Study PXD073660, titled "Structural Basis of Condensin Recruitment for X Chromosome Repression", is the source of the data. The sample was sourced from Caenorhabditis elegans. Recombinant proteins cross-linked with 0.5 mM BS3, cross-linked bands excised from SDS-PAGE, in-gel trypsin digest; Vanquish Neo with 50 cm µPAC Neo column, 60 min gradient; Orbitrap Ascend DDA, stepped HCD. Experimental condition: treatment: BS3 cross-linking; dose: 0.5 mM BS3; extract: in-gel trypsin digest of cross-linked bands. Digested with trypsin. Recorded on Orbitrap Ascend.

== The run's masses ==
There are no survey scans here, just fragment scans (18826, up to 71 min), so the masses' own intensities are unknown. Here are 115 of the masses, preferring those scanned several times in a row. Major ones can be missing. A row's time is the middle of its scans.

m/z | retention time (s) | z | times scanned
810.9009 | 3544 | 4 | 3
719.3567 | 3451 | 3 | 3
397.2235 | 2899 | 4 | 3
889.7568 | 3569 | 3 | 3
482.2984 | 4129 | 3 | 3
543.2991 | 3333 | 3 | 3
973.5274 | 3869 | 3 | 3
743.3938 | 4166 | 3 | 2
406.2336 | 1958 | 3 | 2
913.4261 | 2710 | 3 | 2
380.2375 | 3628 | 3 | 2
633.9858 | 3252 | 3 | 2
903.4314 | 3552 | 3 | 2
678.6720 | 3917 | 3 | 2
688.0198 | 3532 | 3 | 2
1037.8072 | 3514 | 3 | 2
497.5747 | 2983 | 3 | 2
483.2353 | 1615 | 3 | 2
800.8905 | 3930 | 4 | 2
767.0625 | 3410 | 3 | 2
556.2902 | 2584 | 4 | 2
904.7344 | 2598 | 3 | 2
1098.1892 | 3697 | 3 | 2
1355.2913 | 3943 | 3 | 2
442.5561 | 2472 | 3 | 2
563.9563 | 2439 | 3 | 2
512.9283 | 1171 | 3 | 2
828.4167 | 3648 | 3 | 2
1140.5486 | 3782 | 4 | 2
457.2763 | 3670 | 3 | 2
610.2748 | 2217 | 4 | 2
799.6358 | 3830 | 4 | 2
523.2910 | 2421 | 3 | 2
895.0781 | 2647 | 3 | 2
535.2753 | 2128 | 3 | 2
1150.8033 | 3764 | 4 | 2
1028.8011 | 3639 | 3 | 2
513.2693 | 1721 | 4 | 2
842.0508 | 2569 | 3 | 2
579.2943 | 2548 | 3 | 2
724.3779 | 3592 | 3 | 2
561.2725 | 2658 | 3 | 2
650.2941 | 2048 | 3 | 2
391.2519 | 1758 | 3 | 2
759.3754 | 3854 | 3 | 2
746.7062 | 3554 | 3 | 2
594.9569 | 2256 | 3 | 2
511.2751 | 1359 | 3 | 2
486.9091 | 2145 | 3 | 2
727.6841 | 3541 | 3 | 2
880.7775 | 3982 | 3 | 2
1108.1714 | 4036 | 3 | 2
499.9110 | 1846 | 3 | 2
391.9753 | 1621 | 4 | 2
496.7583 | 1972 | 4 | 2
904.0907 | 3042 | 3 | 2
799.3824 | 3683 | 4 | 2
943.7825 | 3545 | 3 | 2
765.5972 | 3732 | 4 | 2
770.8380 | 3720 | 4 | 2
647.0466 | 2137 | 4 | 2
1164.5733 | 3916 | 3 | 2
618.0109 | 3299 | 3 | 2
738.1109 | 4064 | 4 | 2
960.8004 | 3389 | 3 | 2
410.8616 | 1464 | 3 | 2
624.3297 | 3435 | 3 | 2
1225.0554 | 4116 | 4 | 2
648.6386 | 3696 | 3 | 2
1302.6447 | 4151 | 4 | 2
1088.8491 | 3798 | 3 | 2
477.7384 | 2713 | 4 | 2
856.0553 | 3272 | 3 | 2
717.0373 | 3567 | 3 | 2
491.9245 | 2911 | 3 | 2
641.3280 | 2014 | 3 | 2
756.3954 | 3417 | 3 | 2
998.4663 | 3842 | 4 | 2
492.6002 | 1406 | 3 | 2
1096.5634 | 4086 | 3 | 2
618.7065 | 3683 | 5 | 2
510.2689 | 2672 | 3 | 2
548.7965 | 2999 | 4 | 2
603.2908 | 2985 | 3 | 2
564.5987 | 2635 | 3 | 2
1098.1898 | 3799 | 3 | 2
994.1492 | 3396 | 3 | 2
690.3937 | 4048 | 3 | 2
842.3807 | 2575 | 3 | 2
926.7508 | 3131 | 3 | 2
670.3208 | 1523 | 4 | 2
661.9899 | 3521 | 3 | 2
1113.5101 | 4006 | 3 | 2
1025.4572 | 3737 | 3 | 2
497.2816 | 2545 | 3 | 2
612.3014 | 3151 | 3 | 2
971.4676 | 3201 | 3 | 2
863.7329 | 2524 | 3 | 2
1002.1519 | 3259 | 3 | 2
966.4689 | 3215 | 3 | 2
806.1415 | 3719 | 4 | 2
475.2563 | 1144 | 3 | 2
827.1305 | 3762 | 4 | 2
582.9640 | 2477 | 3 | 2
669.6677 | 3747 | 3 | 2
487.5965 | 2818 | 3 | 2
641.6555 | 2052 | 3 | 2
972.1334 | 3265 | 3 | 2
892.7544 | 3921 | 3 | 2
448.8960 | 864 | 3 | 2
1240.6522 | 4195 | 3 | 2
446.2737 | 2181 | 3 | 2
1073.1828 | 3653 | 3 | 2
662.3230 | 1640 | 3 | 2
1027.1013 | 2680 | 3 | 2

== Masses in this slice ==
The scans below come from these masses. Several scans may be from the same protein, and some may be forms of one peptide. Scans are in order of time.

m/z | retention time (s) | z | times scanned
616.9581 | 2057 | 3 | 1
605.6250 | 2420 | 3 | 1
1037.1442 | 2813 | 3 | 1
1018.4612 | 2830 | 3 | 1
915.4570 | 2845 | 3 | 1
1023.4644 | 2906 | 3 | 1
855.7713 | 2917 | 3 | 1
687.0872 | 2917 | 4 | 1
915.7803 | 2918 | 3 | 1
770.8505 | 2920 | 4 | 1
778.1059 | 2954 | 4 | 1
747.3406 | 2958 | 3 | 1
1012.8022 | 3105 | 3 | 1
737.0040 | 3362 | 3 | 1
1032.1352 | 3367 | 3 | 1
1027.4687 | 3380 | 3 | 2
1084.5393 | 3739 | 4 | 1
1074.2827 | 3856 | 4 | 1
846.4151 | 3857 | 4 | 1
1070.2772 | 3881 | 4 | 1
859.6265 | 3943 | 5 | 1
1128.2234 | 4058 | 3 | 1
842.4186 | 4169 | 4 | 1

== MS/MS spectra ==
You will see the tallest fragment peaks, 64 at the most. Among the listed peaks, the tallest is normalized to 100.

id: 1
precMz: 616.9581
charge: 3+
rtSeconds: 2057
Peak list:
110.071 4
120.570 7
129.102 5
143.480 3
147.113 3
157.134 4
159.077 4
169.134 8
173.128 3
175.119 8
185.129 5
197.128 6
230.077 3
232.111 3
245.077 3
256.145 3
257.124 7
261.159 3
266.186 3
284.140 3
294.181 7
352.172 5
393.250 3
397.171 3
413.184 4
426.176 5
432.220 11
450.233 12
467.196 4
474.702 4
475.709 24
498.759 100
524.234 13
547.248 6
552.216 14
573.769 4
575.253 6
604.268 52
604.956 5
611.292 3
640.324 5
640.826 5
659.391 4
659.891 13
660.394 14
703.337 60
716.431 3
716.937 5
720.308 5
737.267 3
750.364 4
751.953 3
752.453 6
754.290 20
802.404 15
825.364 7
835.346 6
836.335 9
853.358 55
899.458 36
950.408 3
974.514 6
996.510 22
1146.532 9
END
Putative peptide: NDNAHW(ox)VPPVVGDQER
Estimated confidence: probable
Peaks accounted for: 110.071 -> immonium H, 169.134 -> internal VP-CO, 175.119 -> y1, 197.128 -> internal VP, 230.077 -> b2, 294.181 -> internal VPP, 352.172 -> y6++, 393.250 -> internal VPPV, 432.220 -> y3, 450.233 -> y8++, 467.196 -> b8-NH3++, 475.709 -> b8++, 498.759 -> y9++, 524.234 -> b9++, 547.248 -> y4, 552.216 -> b5, 573.769 -> b10++, 604.268 -> y5, 640.324 -> y11-H2O++, 640.826 -> y11-H2O++ iso1, 703.337 -> y6, 737.267 -> b6-NH3, 754.290 -> b6, 802.404 -> y7, 825.364 -> a7, 835.346 -> b7-H2O, 836.335 -> b7-NH3, 853.358 -> b7, 899.458 -> y8, 950.408 -> b8, 996.510 -> y9, 1146.532 -> b10

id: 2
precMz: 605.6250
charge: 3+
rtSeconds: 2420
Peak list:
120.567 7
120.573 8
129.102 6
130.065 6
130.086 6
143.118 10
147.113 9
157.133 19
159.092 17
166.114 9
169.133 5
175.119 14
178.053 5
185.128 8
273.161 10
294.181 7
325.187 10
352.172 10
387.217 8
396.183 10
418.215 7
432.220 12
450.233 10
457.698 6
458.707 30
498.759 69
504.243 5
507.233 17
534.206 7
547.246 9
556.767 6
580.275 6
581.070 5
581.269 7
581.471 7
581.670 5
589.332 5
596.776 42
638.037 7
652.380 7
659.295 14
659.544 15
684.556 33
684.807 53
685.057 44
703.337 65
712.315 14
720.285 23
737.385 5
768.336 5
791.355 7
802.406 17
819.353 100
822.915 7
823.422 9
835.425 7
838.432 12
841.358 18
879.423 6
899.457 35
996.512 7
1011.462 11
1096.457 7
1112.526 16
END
Compared with scan 1, the neutral mass is about 34.00 Da lighter. Recurring here: scan 1's y4, y6, y6++, y7, y8, y8++, y9 and y9++. Shifted by that mass, divided by the ion's charge: scan 1's b6 to 720.285, b7 to 819.353, b8++ to 458.707, b9++ to 507.233, b10 to 1112.526.
Putative peptide: ND(-h2o)NAHWVPPVVGDQER
Estimated confidence: likely
Peaks accounted for: 159.092 -> immonium W, 175.119 -> y1, 294.181 -> internal VPP, 352.172 -> y6++, 432.220 -> y3, 450.233 -> y8++, 458.707 -> b8++, 498.759 -> y9++, 507.233 -> b9++, 534.206 -> b5, 547.246 -> y4, 556.767 -> b10++, 703.337 -> y6, 720.285 -> b6, 791.355 -> a7, 802.406 -> y7, 819.353 -> b7, 899.457 -> y8, 996.512 -> y9, 1112.526 -> b10

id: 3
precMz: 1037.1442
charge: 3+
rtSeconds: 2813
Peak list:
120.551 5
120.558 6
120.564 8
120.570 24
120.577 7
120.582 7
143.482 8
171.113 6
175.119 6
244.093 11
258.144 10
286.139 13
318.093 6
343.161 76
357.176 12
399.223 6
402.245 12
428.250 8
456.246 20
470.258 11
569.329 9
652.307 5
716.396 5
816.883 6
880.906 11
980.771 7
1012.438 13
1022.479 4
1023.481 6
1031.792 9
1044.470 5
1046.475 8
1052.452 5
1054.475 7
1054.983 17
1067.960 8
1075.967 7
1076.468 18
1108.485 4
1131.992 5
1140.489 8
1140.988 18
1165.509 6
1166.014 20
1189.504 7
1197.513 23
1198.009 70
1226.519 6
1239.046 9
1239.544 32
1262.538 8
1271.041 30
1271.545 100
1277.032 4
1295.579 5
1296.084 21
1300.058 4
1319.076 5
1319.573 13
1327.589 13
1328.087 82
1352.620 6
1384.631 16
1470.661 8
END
Putative peptide: VAD(cam)ILFNEQM(ox)DETEVEERNEQDVQR
Estimated confidence: unlikely
Lower-ranked matches: (cam)-VADILFNEQM(ox)DETEVEERNEQDVQR (unlikely)
Localization is not certain.
Peaks accounted for (best match): 171.113 -> b2, 175.119 -> y1, 343.161 -> b3, 357.176 -> internal AD(cam)I, 399.223 -> internal D(cam)IL, 402.245 -> y3, 428.250 -> a4, 456.246 -> b4, 470.258 -> internal AD(cam)IL, 569.329 -> b5, 716.396 -> b6, 880.906 -> y14++, 1075.967 -> y17++, 1076.468 -> y17++ iso1, 1108.485 -> y18-CH4SO++, 1140.489 -> y18++, 1140.988 -> y18++ iso1, 1165.509 -> y19-CH4SO++, 1197.513 -> y19++, 1239.046 -> y20-CH4SO++, 1262.538 -> y20-NH3++, 1271.041 -> y20++, 1295.579 -> y21-CH4SO++, 1319.076 -> y21-NH3++, 1319.573 -> y21-NH3++ iso1, 1327.589 -> y21++

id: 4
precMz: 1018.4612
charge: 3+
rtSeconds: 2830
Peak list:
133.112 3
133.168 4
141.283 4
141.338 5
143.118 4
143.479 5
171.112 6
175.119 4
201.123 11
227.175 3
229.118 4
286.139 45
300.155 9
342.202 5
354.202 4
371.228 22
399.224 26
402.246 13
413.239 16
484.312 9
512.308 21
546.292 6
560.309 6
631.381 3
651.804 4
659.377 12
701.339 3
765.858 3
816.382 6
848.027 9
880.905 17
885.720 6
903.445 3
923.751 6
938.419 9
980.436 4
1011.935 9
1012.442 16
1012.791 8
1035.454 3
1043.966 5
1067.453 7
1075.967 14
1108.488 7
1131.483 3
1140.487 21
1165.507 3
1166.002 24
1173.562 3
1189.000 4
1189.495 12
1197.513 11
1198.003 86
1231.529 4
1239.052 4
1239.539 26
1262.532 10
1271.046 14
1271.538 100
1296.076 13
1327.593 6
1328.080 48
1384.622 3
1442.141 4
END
Putative peptide: VADILFN(deam)EQM(ox)DETEVEERNEQDVQR
Estimated confidence: confident
Peaks accounted for: 143.118 -> a2, 171.112 -> b2, 175.119 -> y1, 201.123 -> internal DI-CO, 227.175 -> internal IL, 229.118 -> internal DI, 286.139 -> b3, 300.155 -> internal ADI, 342.202 -> internal DIL, 371.228 -> a4, 399.224 -> b4, 402.246 -> y3, 413.239 -> internal ADIL, 484.312 -> a5, 512.308 -> b5, 631.381 -> a6, 651.804 -> y10++, 659.377 -> b6, 701.339 -> y11++, 765.858 -> y12++, 816.382 -> y13++, 880.905 -> y14++, 903.445 -> b8, 938.419 -> y15++, 1011.935 -> y16++, 1012.442 -> y16++ iso1, 1012.791 -> parent-NH3+++, 1043.966 -> y17-CH4SO++, 1067.453 -> y17-NH3++, 1075.967 -> y17++, 1166.002 -> y19-CH4SO++, 1173.562 -> y9, 1189.000 -> y19-H2O++, 1189.495 -> y19-NH3++, 1198.003 -> y19++, 1239.539 -> y20-CH4SO++, 1262.532 -> y20-H2O++, 1271.538 -> y20++, 1296.076 -> y21-CH4SO++, 1328.080 -> y21++, 1384.622 -> y22++, 1442.141 -> y23++

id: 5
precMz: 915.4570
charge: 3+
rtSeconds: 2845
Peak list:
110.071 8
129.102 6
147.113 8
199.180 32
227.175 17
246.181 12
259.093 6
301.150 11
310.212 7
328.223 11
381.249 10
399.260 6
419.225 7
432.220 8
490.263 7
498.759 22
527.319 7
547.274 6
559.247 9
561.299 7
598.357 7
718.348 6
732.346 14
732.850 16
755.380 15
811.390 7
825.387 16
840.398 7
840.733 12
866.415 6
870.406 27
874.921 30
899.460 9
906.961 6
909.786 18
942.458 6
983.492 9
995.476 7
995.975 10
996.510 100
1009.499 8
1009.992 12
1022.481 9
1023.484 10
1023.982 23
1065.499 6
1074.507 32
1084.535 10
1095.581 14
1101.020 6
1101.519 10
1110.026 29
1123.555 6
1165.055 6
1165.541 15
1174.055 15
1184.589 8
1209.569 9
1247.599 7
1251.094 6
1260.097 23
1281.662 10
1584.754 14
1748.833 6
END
Relative to scan 1, this peptide measures about 895.50 Da heavier. The peaks in common include scan 1's y3, y8, y9 and y9++. Moved by the same mass: scan 1's b7 to 1748.833 (b15 here).
Putative peptide: EEIQNIGKNDNAHWVPPVVGDQER
Estimated confidence: probable
Peaks accounted for: 110.071 -> immonium H, 259.093 -> b2, 432.220 -> y3, 498.759 -> y9++, 732.346 -> b13++, 732.850 -> b13++ iso1, 825.387 -> b14++, 866.415 -> b15-NH3++, 874.921 -> b15++, 899.460 -> y8, 996.510 -> y9, 1009.499 -> y18++, 1009.992 -> y18++ iso1, 1095.581 -> y10, 1281.662 -> y11, 1748.833 -> b15

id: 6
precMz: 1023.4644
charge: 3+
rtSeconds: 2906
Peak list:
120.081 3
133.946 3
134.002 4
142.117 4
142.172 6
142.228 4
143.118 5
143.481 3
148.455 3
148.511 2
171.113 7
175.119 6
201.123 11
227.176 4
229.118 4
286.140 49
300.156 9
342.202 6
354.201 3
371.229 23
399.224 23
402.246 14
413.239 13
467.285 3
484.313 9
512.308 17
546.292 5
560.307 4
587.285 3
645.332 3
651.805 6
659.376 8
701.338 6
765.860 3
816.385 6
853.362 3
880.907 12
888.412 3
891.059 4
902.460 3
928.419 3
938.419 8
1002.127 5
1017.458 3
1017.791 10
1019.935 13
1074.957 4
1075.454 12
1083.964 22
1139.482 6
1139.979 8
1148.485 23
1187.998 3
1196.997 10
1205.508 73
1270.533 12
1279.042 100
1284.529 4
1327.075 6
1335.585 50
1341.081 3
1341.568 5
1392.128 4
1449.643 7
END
Against scan 4, this peptide measures about 15.01 Da heavier. Shared peaks include that scan's y1, y3, y10++, y11++, y12++, y13++, y14++ and y15++. Shifted by that mass, divided by the ion's charge: scan 4's y19++ to 1205.508, y20++ to 1279.042, y21++ to 1335.585, y22++ to 1392.128, y23++ to 1449.643.
Putative peptide: VADILFNEQM(diox)DETEVEERNEQDVQR
Estimated confidence: probable
Peaks accounted for: 120.081 -> immonium F, 143.118 -> a2, 171.113 -> b2, 175.119 -> y1, 201.123 -> internal DI-CO, 227.176 -> internal IL, 229.118 -> internal DI, 286.140 -> b3, 300.156 -> internal ADI, 342.202 -> internal DIL, 371.229 -> a4, 399.224 -> b4, 402.246 -> y3, 413.239 -> internal ADIL, 484.313 -> a5, 512.308 -> b5, 587.285 -> y9++, 645.332 -> y5, 651.805 -> y10++, 659.376 -> b6, 701.338 -> y11++, 765.860 -> y12++, 816.385 -> y13++, 880.907 -> y14++, 888.412 -> y7, 902.460 -> b8, 928.419 -> y22+++, 938.419 -> y15++, 1017.458 -> parent-H2O+++, 1017.791 -> parent-NH3+++, 1019.935 -> y16++, 1074.957 -> y17-H2O++, 1075.454 -> y17-NH3++, 1083.964 -> y17++, 1139.979 -> y18-NH3++, 1148.485 -> y18++, 1196.997 -> y19-NH3++, 1205.508 -> y19++, 1270.533 -> y20-NH3++, 1279.042 -> y20++, 1327.075 -> y21-NH3++, 1335.585 -> y21++, 1392.128 -> y22++, 1449.643 -> y23++

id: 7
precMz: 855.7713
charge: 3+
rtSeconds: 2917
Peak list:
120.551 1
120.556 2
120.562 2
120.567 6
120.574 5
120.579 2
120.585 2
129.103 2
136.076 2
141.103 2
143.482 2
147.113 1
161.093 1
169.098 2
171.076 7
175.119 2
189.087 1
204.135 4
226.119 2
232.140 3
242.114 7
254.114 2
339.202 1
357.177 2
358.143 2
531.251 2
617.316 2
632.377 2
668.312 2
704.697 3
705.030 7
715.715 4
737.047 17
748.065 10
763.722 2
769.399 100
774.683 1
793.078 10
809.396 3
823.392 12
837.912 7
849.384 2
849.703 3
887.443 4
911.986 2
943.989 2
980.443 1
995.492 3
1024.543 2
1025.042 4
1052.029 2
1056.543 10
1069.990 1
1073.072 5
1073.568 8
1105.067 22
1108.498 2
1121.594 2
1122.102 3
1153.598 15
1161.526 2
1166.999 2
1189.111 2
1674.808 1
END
Putative peptide: TSAPPPQLVGPSAEM(ox)REEIQNIGK
Estimated confidence: probable
Peaks accounted for: 129.103 -> y1-H2O, 147.113 -> y1, 161.093 -> a2, 171.076 -> b2-H2O, 189.087 -> b2, 204.135 -> y2, 242.114 -> b3-H2O, 339.202 -> internal PQL, 357.177 -> b4, 617.316 -> y10++, 632.377 -> internal PPPQLV, 769.399 -> y21+++, 793.078 -> y22+++, 809.396 -> y14++, 837.912 -> y15++, 887.443 -> y16++, 911.986 -> y17-CH4SO++, 943.989 -> y17++, 995.492 -> b19-NH3++, 1024.543 -> y19-CH4SO++, 1025.042 -> y19-CH4SO++ iso1, 1056.543 -> y19++, 1073.072 -> y20-CH4SO++, 1073.568 -> y20-CH4SO++ iso1, 1105.067 -> y20++, 1121.594 -> y21-CH4SO++, 1122.102 -> y21-CH4SO++ iso1, 1153.598 -> y21++, 1189.111 -> y22++, 1674.808 -> y15

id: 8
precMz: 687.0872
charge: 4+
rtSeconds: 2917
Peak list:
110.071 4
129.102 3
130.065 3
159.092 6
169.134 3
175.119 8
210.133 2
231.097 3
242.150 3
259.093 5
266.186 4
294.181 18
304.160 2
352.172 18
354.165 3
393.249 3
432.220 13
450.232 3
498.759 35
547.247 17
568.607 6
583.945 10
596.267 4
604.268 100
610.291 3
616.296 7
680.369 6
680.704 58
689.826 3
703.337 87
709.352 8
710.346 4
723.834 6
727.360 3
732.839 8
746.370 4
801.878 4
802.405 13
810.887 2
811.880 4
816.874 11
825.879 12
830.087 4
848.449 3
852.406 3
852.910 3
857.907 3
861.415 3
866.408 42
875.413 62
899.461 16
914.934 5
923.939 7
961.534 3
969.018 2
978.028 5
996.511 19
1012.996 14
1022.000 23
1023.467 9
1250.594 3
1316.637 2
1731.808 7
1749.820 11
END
Putative peptide: EEIQNIGKNDN(deam)AHWVPPVVGDQER
Estimated confidence: possible
Lower-ranked matches: EEIQNIGKN(deam)DNAHWVPPVVGDQER (possible)
Localization is not certain.
Peaks accounted for (best match): 110.071 -> immonium H, 159.092 -> immonium W, 175.119 -> y1, 231.097 -> a2, 242.150 -> internal IQ, 259.093 -> b2, 294.181 -> internal VPP, 304.160 -> y2, 352.172 -> y6++, 354.165 -> b3-H2O, 393.249 -> internal VPPV, 432.220 -> y3, 450.232 -> y8++, 498.759 -> y9++, 547.247 -> y4, 583.945 -> b15+++, 596.267 -> b5-H2O, 604.268 -> y5, 616.296 -> b16+++, 703.337 -> y6, 709.352 -> b6-H2O, 723.834 -> b13-H2O++, 727.360 -> b6, 732.839 -> b13++, 802.405 -> y7, 816.874 -> b14-H2O++, 825.879 -> b14++, 866.408 -> b15-H2O++, 875.413 -> b15++, 899.461 -> y8, 914.934 -> b16-H2O++, 923.939 -> b16++, 996.511 -> y9, 1012.996 -> b18-H2O++, 1022.000 -> b18++, 1731.808 -> b15-H2O, 1749.820 -> b15

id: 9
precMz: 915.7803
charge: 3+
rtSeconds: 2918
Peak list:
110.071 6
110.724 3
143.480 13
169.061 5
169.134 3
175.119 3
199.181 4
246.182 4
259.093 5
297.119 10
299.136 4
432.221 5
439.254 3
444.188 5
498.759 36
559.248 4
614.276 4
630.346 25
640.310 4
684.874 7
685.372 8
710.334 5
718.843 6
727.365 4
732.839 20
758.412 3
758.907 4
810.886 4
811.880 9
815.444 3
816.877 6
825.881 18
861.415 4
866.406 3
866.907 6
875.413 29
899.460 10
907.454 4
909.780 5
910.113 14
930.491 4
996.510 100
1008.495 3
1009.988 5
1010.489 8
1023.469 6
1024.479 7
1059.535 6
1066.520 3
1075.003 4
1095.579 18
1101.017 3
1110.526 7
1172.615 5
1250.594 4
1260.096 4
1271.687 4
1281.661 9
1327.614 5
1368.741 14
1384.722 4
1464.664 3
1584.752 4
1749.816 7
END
Putative peptide: EEIQNIGKNDN(deam)AHWVPPVVGDQER
Estimated confidence: possible
Lower-ranked matches: EEIQNIGKN(deam)DNAHWVPPVVGDQER (possible)
Localization is not certain.
Peaks accounted for (best match): 110.071 -> immonium H, 175.119 -> y1, 259.093 -> b2, 432.221 -> y3, 498.759 -> y9++, 614.276 -> b5, 710.334 -> b6-NH3, 727.365 -> b6, 732.839 -> b13++, 816.877 -> b14-H2O++, 825.881 -> b14++, 866.406 -> b15-H2O++, 866.907 -> b15-NH3++, 875.413 -> b15++, 899.460 -> y8, 909.780 -> parent-H2O+++, 910.113 -> parent-NH3+++, 996.510 -> y9, 1009.988 -> y18++, 1010.489 -> y18++ iso1, 1066.520 -> y19++, 1095.579 -> y10, 1281.661 -> y11, 1327.614 -> b12, 1464.664 -> b13, 1749.816 -> b15

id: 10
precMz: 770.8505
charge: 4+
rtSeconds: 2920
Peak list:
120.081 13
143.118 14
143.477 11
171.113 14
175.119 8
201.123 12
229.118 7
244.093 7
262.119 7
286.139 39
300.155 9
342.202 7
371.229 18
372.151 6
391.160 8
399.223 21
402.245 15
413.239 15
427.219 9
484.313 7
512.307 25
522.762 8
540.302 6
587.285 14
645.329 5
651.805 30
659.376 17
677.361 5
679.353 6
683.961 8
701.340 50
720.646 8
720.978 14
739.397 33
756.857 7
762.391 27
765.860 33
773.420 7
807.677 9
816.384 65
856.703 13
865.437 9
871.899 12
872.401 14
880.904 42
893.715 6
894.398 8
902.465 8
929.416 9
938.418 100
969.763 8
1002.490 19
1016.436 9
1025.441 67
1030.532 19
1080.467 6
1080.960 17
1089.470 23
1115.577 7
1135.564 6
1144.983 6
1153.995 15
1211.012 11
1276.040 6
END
Putative peptide: unknown

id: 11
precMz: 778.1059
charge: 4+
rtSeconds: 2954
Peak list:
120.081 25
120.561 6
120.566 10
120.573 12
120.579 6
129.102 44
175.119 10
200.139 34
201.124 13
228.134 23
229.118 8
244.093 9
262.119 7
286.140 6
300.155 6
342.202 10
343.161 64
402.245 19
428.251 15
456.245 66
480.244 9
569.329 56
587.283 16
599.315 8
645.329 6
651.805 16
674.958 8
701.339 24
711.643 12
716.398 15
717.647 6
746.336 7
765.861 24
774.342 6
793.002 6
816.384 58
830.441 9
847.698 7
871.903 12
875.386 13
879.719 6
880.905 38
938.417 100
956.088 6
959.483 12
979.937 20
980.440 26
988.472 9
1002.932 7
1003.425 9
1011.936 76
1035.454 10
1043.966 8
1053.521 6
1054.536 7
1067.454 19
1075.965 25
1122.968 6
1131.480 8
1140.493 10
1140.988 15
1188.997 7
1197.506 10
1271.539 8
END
Compared with scan 4, this peptide measures about 56.03 Da heavier. The peaks in common include that scan's y10++, y11++, y12++, y13++, y14++, y15++, y16++ and y17++. Moved by the same mass: that scan's b8 to 959.483.
Putative peptide: (cam)-VADILFNEQM(ox)DETEVEERNEQDVQR
Estimated confidence: likely
Peaks accounted for: 120.081 -> immonium F, 129.102 -> a1, 175.119 -> y1, 200.139 -> a2, 201.124 -> internal DI-CO, 228.134 -> b2, 229.118 -> internal DI, 244.093 -> internal NE, 262.119 -> internal FN, 300.155 -> internal ADI, 342.202 -> internal DIL, 343.161 -> b3, 402.245 -> y3, 428.251 -> a4, 456.245 -> b4, 569.329 -> b5, 587.283 -> y9++, 645.329 -> y5, 651.805 -> y10++, 674.958 -> y16+++, 701.339 -> y11++, 716.398 -> b6, 717.647 -> y17+++, 765.861 -> y12++, 816.384 -> y13++, 830.441 -> b7, 847.698 -> y20+++, 871.903 -> y14-H2O++, 880.905 -> y14++, 938.417 -> y15++, 959.483 -> b8, 979.937 -> y16-CH4SO++, 980.440 -> y16-CH4SO++ iso1, 1002.932 -> y16-H2O++, 1003.425 -> y16-NH3++, 1011.936 -> y16++, 1043.966 -> y17-CH4SO++, 1067.454 -> y17-NH3++, 1075.965 -> y17++, 1131.480 -> y18-H2O++, 1140.493 -> y18++, 1140.988 -> y18++ iso1, 1188.997 -> y19-NH3++, 1197.506 -> y19++

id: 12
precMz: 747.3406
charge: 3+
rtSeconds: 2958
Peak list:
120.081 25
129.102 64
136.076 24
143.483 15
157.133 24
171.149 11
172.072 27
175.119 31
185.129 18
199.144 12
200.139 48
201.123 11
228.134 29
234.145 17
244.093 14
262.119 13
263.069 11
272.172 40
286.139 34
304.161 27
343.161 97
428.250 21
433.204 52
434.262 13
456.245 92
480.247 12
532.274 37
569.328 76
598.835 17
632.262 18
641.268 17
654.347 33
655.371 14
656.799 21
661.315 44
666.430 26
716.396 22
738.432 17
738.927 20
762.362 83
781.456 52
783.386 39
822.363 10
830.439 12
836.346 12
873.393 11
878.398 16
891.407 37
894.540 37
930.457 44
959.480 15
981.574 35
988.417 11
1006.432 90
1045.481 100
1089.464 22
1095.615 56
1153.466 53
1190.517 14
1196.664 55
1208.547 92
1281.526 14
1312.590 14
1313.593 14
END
Putative peptide: (cam)-VADILFNEQM(ox)DETEVEER
Estimated confidence: possible
Peaks accounted for: 120.081 -> immonium F, 129.102 -> a1, 175.119 -> y1, 200.139 -> a2, 228.134 -> b2, 244.093 -> internal NE, 262.119 -> internal FN, 263.069 -> internal M(ox)D, 304.161 -> y2, 343.161 -> b3, 428.250 -> a4, 433.204 -> y3, 456.245 -> b4, 532.274 -> y4, 569.328 -> b5, 632.262 -> y10-H2O++, 641.268 -> y10++, 661.315 -> y5, 716.396 -> b6, 762.362 -> y6, 830.439 -> b7, 836.346 -> y13++, 873.393 -> y7-H2O, 891.407 -> y7, 959.480 -> b8, 988.417 -> y8-H2O, 1006.432 -> y8, 1089.464 -> y9-CH4SO, 1153.466 -> y9, 1281.526 -> y10

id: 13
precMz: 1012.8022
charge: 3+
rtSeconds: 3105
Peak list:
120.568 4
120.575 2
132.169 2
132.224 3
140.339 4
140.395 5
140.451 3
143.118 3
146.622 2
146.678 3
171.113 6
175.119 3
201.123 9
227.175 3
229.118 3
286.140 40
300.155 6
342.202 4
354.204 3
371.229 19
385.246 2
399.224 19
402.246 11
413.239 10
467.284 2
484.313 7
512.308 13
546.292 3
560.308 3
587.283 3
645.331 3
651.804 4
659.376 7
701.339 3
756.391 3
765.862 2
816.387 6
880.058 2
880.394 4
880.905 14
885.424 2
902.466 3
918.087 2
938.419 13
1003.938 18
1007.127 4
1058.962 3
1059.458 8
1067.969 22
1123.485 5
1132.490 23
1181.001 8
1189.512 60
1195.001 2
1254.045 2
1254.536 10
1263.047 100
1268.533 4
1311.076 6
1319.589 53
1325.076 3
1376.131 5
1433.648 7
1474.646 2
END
Relative to scan 6, the neutral mass is about 31.99 Da lighter. The peaks in common include scan 6's y5, y9++, y10++, y11++, y12++, y13++, y14++ and y15++. Moved by the same mass, divided by the ion's charge: scan 6's y16++ to 1003.938, y17++ to 1067.969, y18++ to 1132.490, y19++ to 1189.512, y20++ to 1263.047.
Putative peptide: VADILFNEQMDETEVEERNEQDVQR
Estimated confidence: confident
Peaks accounted for: 143.118 -> a2, 171.113 -> b2, 175.119 -> y1, 201.123 -> internal DI-CO, 227.175 -> internal IL, 229.118 -> internal DI, 286.140 -> b3, 300.155 -> internal ADI, 342.202 -> internal DIL, 371.229 -> a4, 399.224 -> b4, 402.246 -> y3, 413.239 -> internal ADIL, 484.313 -> a5, 512.308 -> b5, 587.283 -> y9++, 645.331 -> y5, 651.804 -> y10++, 659.376 -> b6, 701.339 -> y11++, 756.391 -> b7-NH3, 765.862 -> y12++, 816.387 -> y13++, 880.905 -> y14++, 902.466 -> b8, 938.419 -> y15++, 1003.938 -> y16++, 1007.127 -> parent-NH3+++, 1058.962 -> y17-H2O++, 1059.458 -> y17-NH3++, 1067.969 -> y17++, 1132.490 -> y18++, 1181.001 -> y19-NH3++, 1189.512 -> y19++, 1254.045 -> y20-H2O++, 1254.536 -> y20-NH3++, 1263.047 -> y20++, 1311.076 -> y21-NH3++, 1319.589 -> y21++, 1376.131 -> y22++, 1433.648 -> y23++

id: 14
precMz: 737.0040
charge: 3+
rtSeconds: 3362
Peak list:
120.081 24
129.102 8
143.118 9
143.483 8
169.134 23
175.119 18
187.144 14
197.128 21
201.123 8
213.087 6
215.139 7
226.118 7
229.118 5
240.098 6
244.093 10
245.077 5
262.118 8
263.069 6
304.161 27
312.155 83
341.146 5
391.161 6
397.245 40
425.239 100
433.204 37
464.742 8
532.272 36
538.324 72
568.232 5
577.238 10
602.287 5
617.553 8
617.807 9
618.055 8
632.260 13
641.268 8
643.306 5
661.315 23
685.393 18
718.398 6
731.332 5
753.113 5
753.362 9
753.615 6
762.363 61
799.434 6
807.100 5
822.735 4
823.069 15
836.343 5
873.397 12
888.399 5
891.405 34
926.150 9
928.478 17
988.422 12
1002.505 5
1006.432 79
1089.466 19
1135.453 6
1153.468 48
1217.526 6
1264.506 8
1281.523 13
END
Putative peptide: (+26)-VADILFNEQM(ox)DETEVEER
Estimated confidence: probable
Peaks accounted for: 120.081 -> immonium F, 169.134 -> a2, 175.119 -> y1, 197.128 -> b2, 201.123 -> internal DI-CO, 229.118 -> internal DI, 244.093 -> internal NE, 245.077 -> internal DE, 262.118 -> internal FN, 263.069 -> internal M(ox)D, 304.161 -> y2, 312.155 -> b3, 391.161 -> internal FNE, 397.245 -> a4, 425.239 -> b4, 433.204 -> y3, 532.272 -> y4, 538.324 -> b5, 568.232 -> y9-H2O++, 577.238 -> y9++, 632.260 -> y10-H2O++, 641.268 -> y10++, 643.306 -> y5-H2O, 661.315 -> y5, 685.393 -> b6, 731.332 -> parent-NH3+++, 762.363 -> y6, 799.434 -> b7, 836.343 -> y13++, 873.397 -> y7-H2O, 891.405 -> y7, 928.478 -> b8, 988.422 -> y8-H2O, 1006.432 -> y8, 1089.466 -> y9-CH4SO, 1135.453 -> y9-H2O, 1153.468 -> y9, 1217.526 -> y10-CH4SO, 1264.506 -> y10-NH3, 1281.523 -> y10

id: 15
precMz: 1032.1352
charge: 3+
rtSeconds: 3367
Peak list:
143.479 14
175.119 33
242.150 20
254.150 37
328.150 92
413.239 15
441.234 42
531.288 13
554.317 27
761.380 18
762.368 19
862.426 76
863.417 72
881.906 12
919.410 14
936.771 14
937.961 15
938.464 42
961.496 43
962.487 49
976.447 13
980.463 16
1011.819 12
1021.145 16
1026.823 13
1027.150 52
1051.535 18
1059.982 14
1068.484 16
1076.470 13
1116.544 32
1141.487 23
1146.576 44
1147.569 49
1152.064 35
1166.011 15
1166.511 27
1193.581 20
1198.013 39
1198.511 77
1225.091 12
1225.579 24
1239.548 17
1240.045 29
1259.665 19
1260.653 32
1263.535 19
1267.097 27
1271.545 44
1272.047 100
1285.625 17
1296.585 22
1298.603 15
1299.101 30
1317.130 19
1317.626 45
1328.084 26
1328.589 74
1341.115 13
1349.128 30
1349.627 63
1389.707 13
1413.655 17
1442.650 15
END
Putative peptide: (ac)-VADILFNEQM(ox)DETEVEERNEQDVQR
Estimated confidence: possible
Peaks accounted for: 175.119 -> y1, 328.150 -> b3, 413.239 -> a4, 441.234 -> b4, 554.317 -> b5

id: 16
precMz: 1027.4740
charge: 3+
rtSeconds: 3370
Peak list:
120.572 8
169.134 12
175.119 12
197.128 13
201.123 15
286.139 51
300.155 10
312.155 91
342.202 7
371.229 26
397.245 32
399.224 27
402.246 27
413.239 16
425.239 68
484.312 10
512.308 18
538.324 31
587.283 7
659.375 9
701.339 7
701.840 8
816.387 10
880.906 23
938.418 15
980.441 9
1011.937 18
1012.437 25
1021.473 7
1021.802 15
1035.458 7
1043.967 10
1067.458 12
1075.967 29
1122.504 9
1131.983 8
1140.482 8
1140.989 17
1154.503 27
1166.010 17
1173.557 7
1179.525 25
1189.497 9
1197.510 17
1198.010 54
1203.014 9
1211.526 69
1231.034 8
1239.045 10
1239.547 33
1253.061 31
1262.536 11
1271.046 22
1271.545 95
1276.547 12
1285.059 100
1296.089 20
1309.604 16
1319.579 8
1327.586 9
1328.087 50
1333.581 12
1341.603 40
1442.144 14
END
Against scan 4, the neutral mass is about 27.04 Da heavier. The peaks in common include scan 4's y3, y9, y11++, y13++, y14++, y15++, y16++ and y17++.
Putative peptide: (me2)-VADILFNEQM(ox)DETEVEERNEQDVQR
Estimated confidence: probable
Peaks accounted for: 175.119 -> y1, 402.246 -> y3, 587.283 -> y9++, 701.339 -> y11++, 701.840 -> y11++ iso1, 816.387 -> y13++, 880.906 -> y14++, 938.418 -> y15++, 1011.937 -> y16++, 1012.437 -> y16++ iso1, 1021.473 -> parent-H2O+++, 1021.802 -> parent-NH3+++, 1043.967 -> y17-CH4SO++, 1067.458 -> y17-NH3++, 1075.967 -> y17++, 1131.983 -> y18-NH3++, 1140.482 -> y18++, 1140.989 -> y18++ iso1, 1173.557 -> y9, 1197.510 -> y19++, 1239.045 -> y20-CH4SO++, 1262.536 -> y20-NH3++, 1271.046 -> y20++, 1327.586 -> y21++

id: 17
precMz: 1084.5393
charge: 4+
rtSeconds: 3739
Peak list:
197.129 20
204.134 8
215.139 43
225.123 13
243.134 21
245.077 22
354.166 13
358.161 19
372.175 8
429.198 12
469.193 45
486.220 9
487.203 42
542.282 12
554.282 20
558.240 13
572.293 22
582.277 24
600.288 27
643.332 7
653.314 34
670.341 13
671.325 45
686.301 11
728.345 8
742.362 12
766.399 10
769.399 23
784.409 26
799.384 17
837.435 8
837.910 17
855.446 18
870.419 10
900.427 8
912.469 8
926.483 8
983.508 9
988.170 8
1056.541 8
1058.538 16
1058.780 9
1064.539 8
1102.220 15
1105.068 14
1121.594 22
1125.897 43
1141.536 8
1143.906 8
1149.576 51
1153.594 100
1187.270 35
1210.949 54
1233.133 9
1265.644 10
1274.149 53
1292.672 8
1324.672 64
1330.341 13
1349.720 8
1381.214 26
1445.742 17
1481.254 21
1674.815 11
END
Putative peptide: unassigned

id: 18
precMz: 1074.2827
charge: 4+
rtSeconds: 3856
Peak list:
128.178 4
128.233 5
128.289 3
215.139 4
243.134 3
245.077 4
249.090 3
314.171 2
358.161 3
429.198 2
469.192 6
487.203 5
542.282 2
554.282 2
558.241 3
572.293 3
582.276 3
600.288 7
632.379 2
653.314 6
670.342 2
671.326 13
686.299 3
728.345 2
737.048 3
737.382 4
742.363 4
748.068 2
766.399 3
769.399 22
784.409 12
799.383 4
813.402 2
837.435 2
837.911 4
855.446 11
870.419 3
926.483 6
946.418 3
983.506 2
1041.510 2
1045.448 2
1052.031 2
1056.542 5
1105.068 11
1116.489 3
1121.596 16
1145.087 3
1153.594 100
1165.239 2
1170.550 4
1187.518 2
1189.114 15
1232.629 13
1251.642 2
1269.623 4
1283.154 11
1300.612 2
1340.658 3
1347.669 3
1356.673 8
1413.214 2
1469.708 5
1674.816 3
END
Compared with scan 7, this peptide measures about 1728.81 Da heavier. The peaks in common include that scan's y15, y15++, y19++, y20++, y21++, y21+++ and y22++.
Putative peptide: ELEDIALAADEVAELM(ox)TSAPPPQLVGPSAEM(ox)REEIQNIGK
Estimated confidence: confident
Peaks accounted for: 215.139 -> a2, 243.134 -> b2, 245.077 -> internal ED, 249.090 -> internal M(ox)T, 314.171 -> internal AEL, 358.161 -> internal LED, 429.198 -> internal EDIA, 469.192 -> b4-H2O, 487.203 -> b4, 572.293 -> a5, 582.276 -> b5-H2O, 600.288 -> b5, 632.379 -> internal PPPQLV, 653.314 -> b6-H2O, 671.326 -> b6, 737.048 -> y20+++, 737.382 -> y20+++ iso1, 766.399 -> b7-H2O, 769.399 -> y21+++, 784.409 -> b7, 837.435 -> b8-H2O, 837.911 -> y15++, 855.446 -> b8, 926.483 -> b9, 1041.510 -> b10, 1056.542 -> y19++, 1105.068 -> y20++, 1121.596 -> y21-CH4SO++, 1145.087 -> y21-NH3++, 1153.594 -> y21++, 1170.550 -> b11, 1189.114 -> y22++, 1232.629 -> y23++, 1269.623 -> b12, 1283.154 -> y24++, 1340.658 -> b13, 1347.669 -> y25-H2O++, 1356.673 -> y25++, 1413.214 -> y26++, 1469.708 -> b14, 1674.816 -> y15

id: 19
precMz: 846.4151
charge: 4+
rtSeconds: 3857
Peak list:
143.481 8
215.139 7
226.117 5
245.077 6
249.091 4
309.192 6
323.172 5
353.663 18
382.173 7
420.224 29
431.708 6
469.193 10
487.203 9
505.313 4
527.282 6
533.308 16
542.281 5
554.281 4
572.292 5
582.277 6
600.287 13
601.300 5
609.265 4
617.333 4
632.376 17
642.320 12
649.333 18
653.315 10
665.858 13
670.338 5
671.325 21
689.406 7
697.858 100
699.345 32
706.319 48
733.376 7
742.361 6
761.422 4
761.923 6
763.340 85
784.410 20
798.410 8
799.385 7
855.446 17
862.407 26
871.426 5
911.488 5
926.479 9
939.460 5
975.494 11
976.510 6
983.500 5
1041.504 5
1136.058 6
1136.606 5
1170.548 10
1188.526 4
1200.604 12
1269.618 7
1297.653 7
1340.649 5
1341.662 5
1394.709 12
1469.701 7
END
Compared with scan 18, the neutral mass is about 911.47 Da lighter. Recurring here: that scan's b7, b8, b9, b10, b11, b12, b13 and b14. Moved by the same mass, divided by the ion's charge: scan 18's y15 to 763.340 (y7 here), y15++ to 382.173 (y7++ here), y20++ to 649.333 (y12++ here), y21++ to 697.858 (y13++ here), y22++ to 733.376 (y14++ here).
Putative peptide: ELEDIALAADEVAELM(ox)TSAPPPQLVGPSAEM(ox)R
Estimated confidence: confident
Peaks accounted for: 215.139 -> a2, 226.117 -> internal PQ, 245.077 -> internal ED, 249.091 -> internal M(ox)T, 323.172 -> internal PPQ, 353.663 -> y6++, 382.173 -> y7++, 420.224 -> internal PPPQ, 431.708 -> y8++, 469.193 -> b4-H2O, 487.203 -> b4, 533.308 -> internal PPPQL, 572.292 -> a5, 582.277 -> b5-H2O, 600.287 -> b5, 609.265 -> y5, 617.333 -> y12-CH4SO++, 632.376 -> internal PPPQLV, 642.320 -> y6-CH4SO, 649.333 -> y12++, 653.315 -> b6-H2O, 665.858 -> y13-CH4SO++, 671.325 -> b6, 697.858 -> y13++, 699.345 -> y7-CH4SO, 706.319 -> y6, 733.376 -> y14++, 763.340 -> y7, 784.410 -> b7, 798.410 -> y8-CH4SO, 855.446 -> b8, 862.407 -> y8, 911.488 -> y9-CH4SO, 926.479 -> b9, 975.494 -> y9, 1041.504 -> b10, 1136.606 -> y11-CH4SO, 1170.548 -> b11, 1200.604 -> y11, 1269.618 -> b12, 1297.653 -> y12, 1340.649 -> b13, 1341.662 -> b13 iso1, 1394.709 -> y13, 1469.701 -> b14

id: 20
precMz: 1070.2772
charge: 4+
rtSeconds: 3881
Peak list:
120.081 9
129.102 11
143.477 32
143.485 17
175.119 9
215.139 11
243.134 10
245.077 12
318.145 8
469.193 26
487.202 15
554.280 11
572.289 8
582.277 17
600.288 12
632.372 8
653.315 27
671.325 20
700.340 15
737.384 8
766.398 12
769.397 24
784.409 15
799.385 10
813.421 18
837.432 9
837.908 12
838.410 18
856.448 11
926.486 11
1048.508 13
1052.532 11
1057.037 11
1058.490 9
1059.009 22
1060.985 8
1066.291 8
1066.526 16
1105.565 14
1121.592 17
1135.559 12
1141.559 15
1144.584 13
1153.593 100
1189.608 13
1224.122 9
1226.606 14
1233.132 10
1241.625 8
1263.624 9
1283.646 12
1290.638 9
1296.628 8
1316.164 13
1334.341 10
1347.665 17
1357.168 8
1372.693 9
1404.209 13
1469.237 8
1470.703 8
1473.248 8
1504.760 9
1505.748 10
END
Putative peptide: ELEDIALAADEVAELMTSAPPPQLVGPSAEM(ox)REEIQNIGK
Estimated confidence: unlikely
Peaks accounted for: 129.102 -> y1-H2O, 215.139 -> a2, 243.134 -> b2, 469.193 -> b4-H2O, 487.202 -> b4, 572.289 -> a5, 582.277 -> b5-H2O, 600.288 -> b5, 632.372 -> internal PPPQLV, 653.315 -> b6-H2O, 671.325 -> b6, 766.398 -> b7-H2O, 769.397 -> y21+++, 784.409 -> b7, 837.432 -> b8-H2O, 837.908 -> y15++, 838.410 -> y15++ iso1, 926.486 -> b9, 1121.592 -> y21-CH4SO++, 1144.584 -> y21-H2O++, 1153.593 -> y21++, 1224.122 -> y23-NH3++

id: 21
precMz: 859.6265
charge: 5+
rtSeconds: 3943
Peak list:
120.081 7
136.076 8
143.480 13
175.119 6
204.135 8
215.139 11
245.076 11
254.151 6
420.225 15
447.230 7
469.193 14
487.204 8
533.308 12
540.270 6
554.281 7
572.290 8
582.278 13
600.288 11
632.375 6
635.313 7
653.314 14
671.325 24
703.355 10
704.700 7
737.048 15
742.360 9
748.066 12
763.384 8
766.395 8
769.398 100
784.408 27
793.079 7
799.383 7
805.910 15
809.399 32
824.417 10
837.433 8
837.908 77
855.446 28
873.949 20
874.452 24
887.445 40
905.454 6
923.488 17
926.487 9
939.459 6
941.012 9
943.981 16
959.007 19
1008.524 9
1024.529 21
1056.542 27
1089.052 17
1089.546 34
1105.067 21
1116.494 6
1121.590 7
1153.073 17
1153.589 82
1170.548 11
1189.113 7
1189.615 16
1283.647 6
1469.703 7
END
Same neutral mass as scan 18, at another charge. The peaks in common include scan 18's b14, y15++, y19++, y20++, y20+++, y21++, y21+++ and y22++.
Putative peptide: ELEDIALAADEVAELM(ox)TSAPPPQLVGPSAEM(ox)REEIQNIGK
Estimated confidence: probable
Peaks accounted for: 204.135 -> y2, 215.139 -> a2, 245.076 -> internal ED, 254.151 -> internal VGP, 420.225 -> internal PPPQ, 469.193 -> b4-H2O, 487.204 -> b4, 533.308 -> internal PPPQL, 572.290 -> a5, 582.278 -> b5-H2O, 600.288 -> b5, 632.375 -> internal PPPQLV, 653.314 -> b6-H2O, 671.325 -> b6, 704.700 -> y19+++, 737.048 -> y20+++, 766.395 -> b7-H2O, 769.398 -> y21+++, 784.408 -> b7, 793.079 -> y22+++, 805.910 -> y15-CH4SO++, 809.399 -> y14++, 837.433 -> b8-H2O, 837.908 -> y15++, 855.446 -> b8, 887.445 -> y16++, 926.487 -> b9, 943.981 -> y17++, 1056.542 -> y19++, 1105.067 -> y20++, 1121.590 -> y21-CH4SO++, 1153.589 -> y21++, 1170.548 -> b11, 1189.113 -> y22++, 1189.615 -> y22++ iso1, 1469.703 -> b14

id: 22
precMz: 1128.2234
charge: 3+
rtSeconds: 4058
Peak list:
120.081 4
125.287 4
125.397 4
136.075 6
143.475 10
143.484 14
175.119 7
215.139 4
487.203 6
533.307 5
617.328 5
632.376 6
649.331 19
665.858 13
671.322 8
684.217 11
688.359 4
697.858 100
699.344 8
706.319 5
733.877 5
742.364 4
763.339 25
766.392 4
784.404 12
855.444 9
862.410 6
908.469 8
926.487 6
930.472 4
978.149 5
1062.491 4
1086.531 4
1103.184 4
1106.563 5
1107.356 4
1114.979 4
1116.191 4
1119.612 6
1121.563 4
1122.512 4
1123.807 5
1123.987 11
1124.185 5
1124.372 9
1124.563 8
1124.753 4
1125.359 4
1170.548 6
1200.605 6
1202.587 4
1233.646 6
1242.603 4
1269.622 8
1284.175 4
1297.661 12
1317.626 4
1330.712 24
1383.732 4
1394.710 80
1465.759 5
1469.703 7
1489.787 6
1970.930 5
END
Same neutral mass as scan 19, in a different charge state, but 3 min later. Shared peaks include scan 19's y6, y7, y8, y11, y12, y12++, y13 and y13++.
Putative peptide: ELEDIALAADEVAELM(ox)TSAPPPQLVGPSAEM(ox)R
Estimated confidence: confident
Peaks accounted for: 175.119 -> y1, 215.139 -> a2, 487.203 -> b4, 533.307 -> internal PPPQL, 617.328 -> y12-CH4SO++, 632.376 -> internal PPPQLV, 649.331 -> y12++, 665.858 -> y13-CH4SO++, 671.322 -> b6, 697.858 -> y13++, 699.344 -> y7-CH4SO, 706.319 -> y6, 763.339 -> y7, 766.392 -> b7-H2O, 784.404 -> b7, 855.444 -> b8, 862.410 -> y8, 908.469 -> b9-H2O, 926.487 -> b9, 1086.531 -> y10-NH3, 1170.548 -> b11, 1200.605 -> y11, 1269.622 -> b12, 1297.661 -> y12, 1330.712 -> y13-CH4SO, 1394.710 -> y13, 1465.759 -> y14, 1469.703 -> b14, 1970.930 -> b19-H2O

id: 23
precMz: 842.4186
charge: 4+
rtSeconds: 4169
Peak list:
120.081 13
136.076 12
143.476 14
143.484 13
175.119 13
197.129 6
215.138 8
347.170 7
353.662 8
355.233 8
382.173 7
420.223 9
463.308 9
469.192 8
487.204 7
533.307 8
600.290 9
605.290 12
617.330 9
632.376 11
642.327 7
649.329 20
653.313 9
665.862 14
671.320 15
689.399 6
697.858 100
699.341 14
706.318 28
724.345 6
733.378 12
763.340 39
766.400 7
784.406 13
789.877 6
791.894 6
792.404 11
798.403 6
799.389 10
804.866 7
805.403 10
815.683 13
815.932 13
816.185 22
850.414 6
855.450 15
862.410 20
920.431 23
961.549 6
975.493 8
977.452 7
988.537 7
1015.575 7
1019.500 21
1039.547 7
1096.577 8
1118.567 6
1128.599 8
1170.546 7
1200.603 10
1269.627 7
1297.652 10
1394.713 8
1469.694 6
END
Compared with scan 19, this peptide measures about 15.99 Da lighter. The peaks in common include scan 19's y8, y9, y11, y12, y12++, y13, y13++ and y14++.
Putative peptide: ELEDIALAADEVAELMTSAPPPQLVGPSAEM(ox)R
Estimated confidence: confident
Peaks accounted for: 175.119 -> y1, 215.138 -> a2, 353.662 -> y6++, 382.173 -> y7++, 420.223 -> internal PPPQ, 469.192 -> b4-H2O, 487.204 -> b4, 533.307 -> internal PPPQL, 600.290 -> b5, 617.330 -> y12-CH4SO++, 632.376 -> internal PPPQLV, 649.329 -> y12++, 653.313 -> b6-H2O, 665.862 -> y13-CH4SO++, 671.320 -> b6, 697.858 -> y13++, 699.341 -> y7-CH4SO, 706.318 -> y6, 733.378 -> y14++, 763.340 -> y7, 766.400 -> b7-H2O, 784.406 -> b7, 855.450 -> b8, 862.410 -> y8, 975.493 -> y9, 1039.547 -> y10-CH4SO, 1170.546 -> b11, 1200.603 -> y11, 1269.627 -> b12, 1297.652 -> y12, 1394.713 -> y13, 1469.694 -> b14

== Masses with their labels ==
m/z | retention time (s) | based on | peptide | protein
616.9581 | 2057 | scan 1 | NDNAHW(ox)VPPVVGDQER | dpy-26
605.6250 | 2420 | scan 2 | ND(-h2o)NAHWVPPVVGDQER (uncertain) | dpy-26, if the peptide is right
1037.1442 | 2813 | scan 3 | VAD(cam)ILFNEQM(ox)DETEVEERNEQDVQR (only a guess) | dpy-26, if the peptide is right
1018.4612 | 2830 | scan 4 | VADILFN(deam)EQM(ox)DETEVEERNEQDVQR | dpy-26
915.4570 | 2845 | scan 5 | EEIQNIGKNDNAHWVPPVVGDQER | dpy-26
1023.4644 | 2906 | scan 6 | VADILFNEQM(diox)DETEVEERNEQDVQR | dpy-26
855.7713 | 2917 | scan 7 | TSAPPPQLVGPSAEM(ox)REEIQNIGK | dpy-26
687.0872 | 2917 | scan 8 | EEIQNIGKNDN(deam)AHWVPPVVGDQER (site uncertain) | dpy-26
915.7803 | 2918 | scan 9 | EEIQNIGKNDN(deam)AHWVPPVVGDQER (site uncertain) | dpy-26
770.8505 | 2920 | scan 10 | unknown | -
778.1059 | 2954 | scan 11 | (cam)-VADILFNEQM(ox)DETEVEERNEQDVQR (uncertain) | dpy-26, if the peptide is right
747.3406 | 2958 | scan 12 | (cam)-VADILFNEQM(ox)DETEVEER (uncertain) | dpy-26, if the peptide is right
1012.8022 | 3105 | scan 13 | VADILFNEQMDETEVEERNEQDVQR | dpy-26
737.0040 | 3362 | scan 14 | (+26)-VADILFNEQM(ox)DETEVEER | dpy-26
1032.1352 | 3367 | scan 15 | (ac)-VADILFNEQM(ox)DETEVEERNEQDVQR (only a guess) | dpy-26, if the peptide is right
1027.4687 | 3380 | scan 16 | (me2)-VADILFNEQM(ox)DETEVEERNEQDVQR | dpy-26
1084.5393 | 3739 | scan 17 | unknown | -
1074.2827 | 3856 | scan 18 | ELEDIALAADEVAELM(ox)TSAPPPQLVGPSAEM(ox)REEIQNIGK | dpy-26
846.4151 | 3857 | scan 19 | ELEDIALAADEVAELM(ox)TSAPPPQLVGPSAEM(ox)R | dpy-26
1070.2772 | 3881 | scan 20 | ELEDIALAADEVAELMTSAPPPQLVGPSAEM(ox)REEIQNIGK (only a guess) | dpy-26, if the peptide is right
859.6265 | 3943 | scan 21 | ELEDIALAADEVAELM(ox)TSAPPPQLVGPSAEM(ox)REEIQNIGK | dpy-26
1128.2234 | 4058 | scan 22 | ELEDIALAADEVAELM(ox)TSAPPPQLVGPSAEM(ox)R | dpy-26
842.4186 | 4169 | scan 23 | ELEDIALAADEVAELMTSAPPPQLVGPSAEM(ox)R | dpy-26

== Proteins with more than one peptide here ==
- Scans 1, 4, 5, 6, 7, 8, 9, 13, 14, 16, 18, 19, 21, 22 and 23: 7 peptides of Condensin complex subunit dpy-26 (dpy-26, G5EGE9). These scans cover residues 685-765 of its 1263 residues. Scans 2, 3, 11, 12, 15 and 20 may belong here too.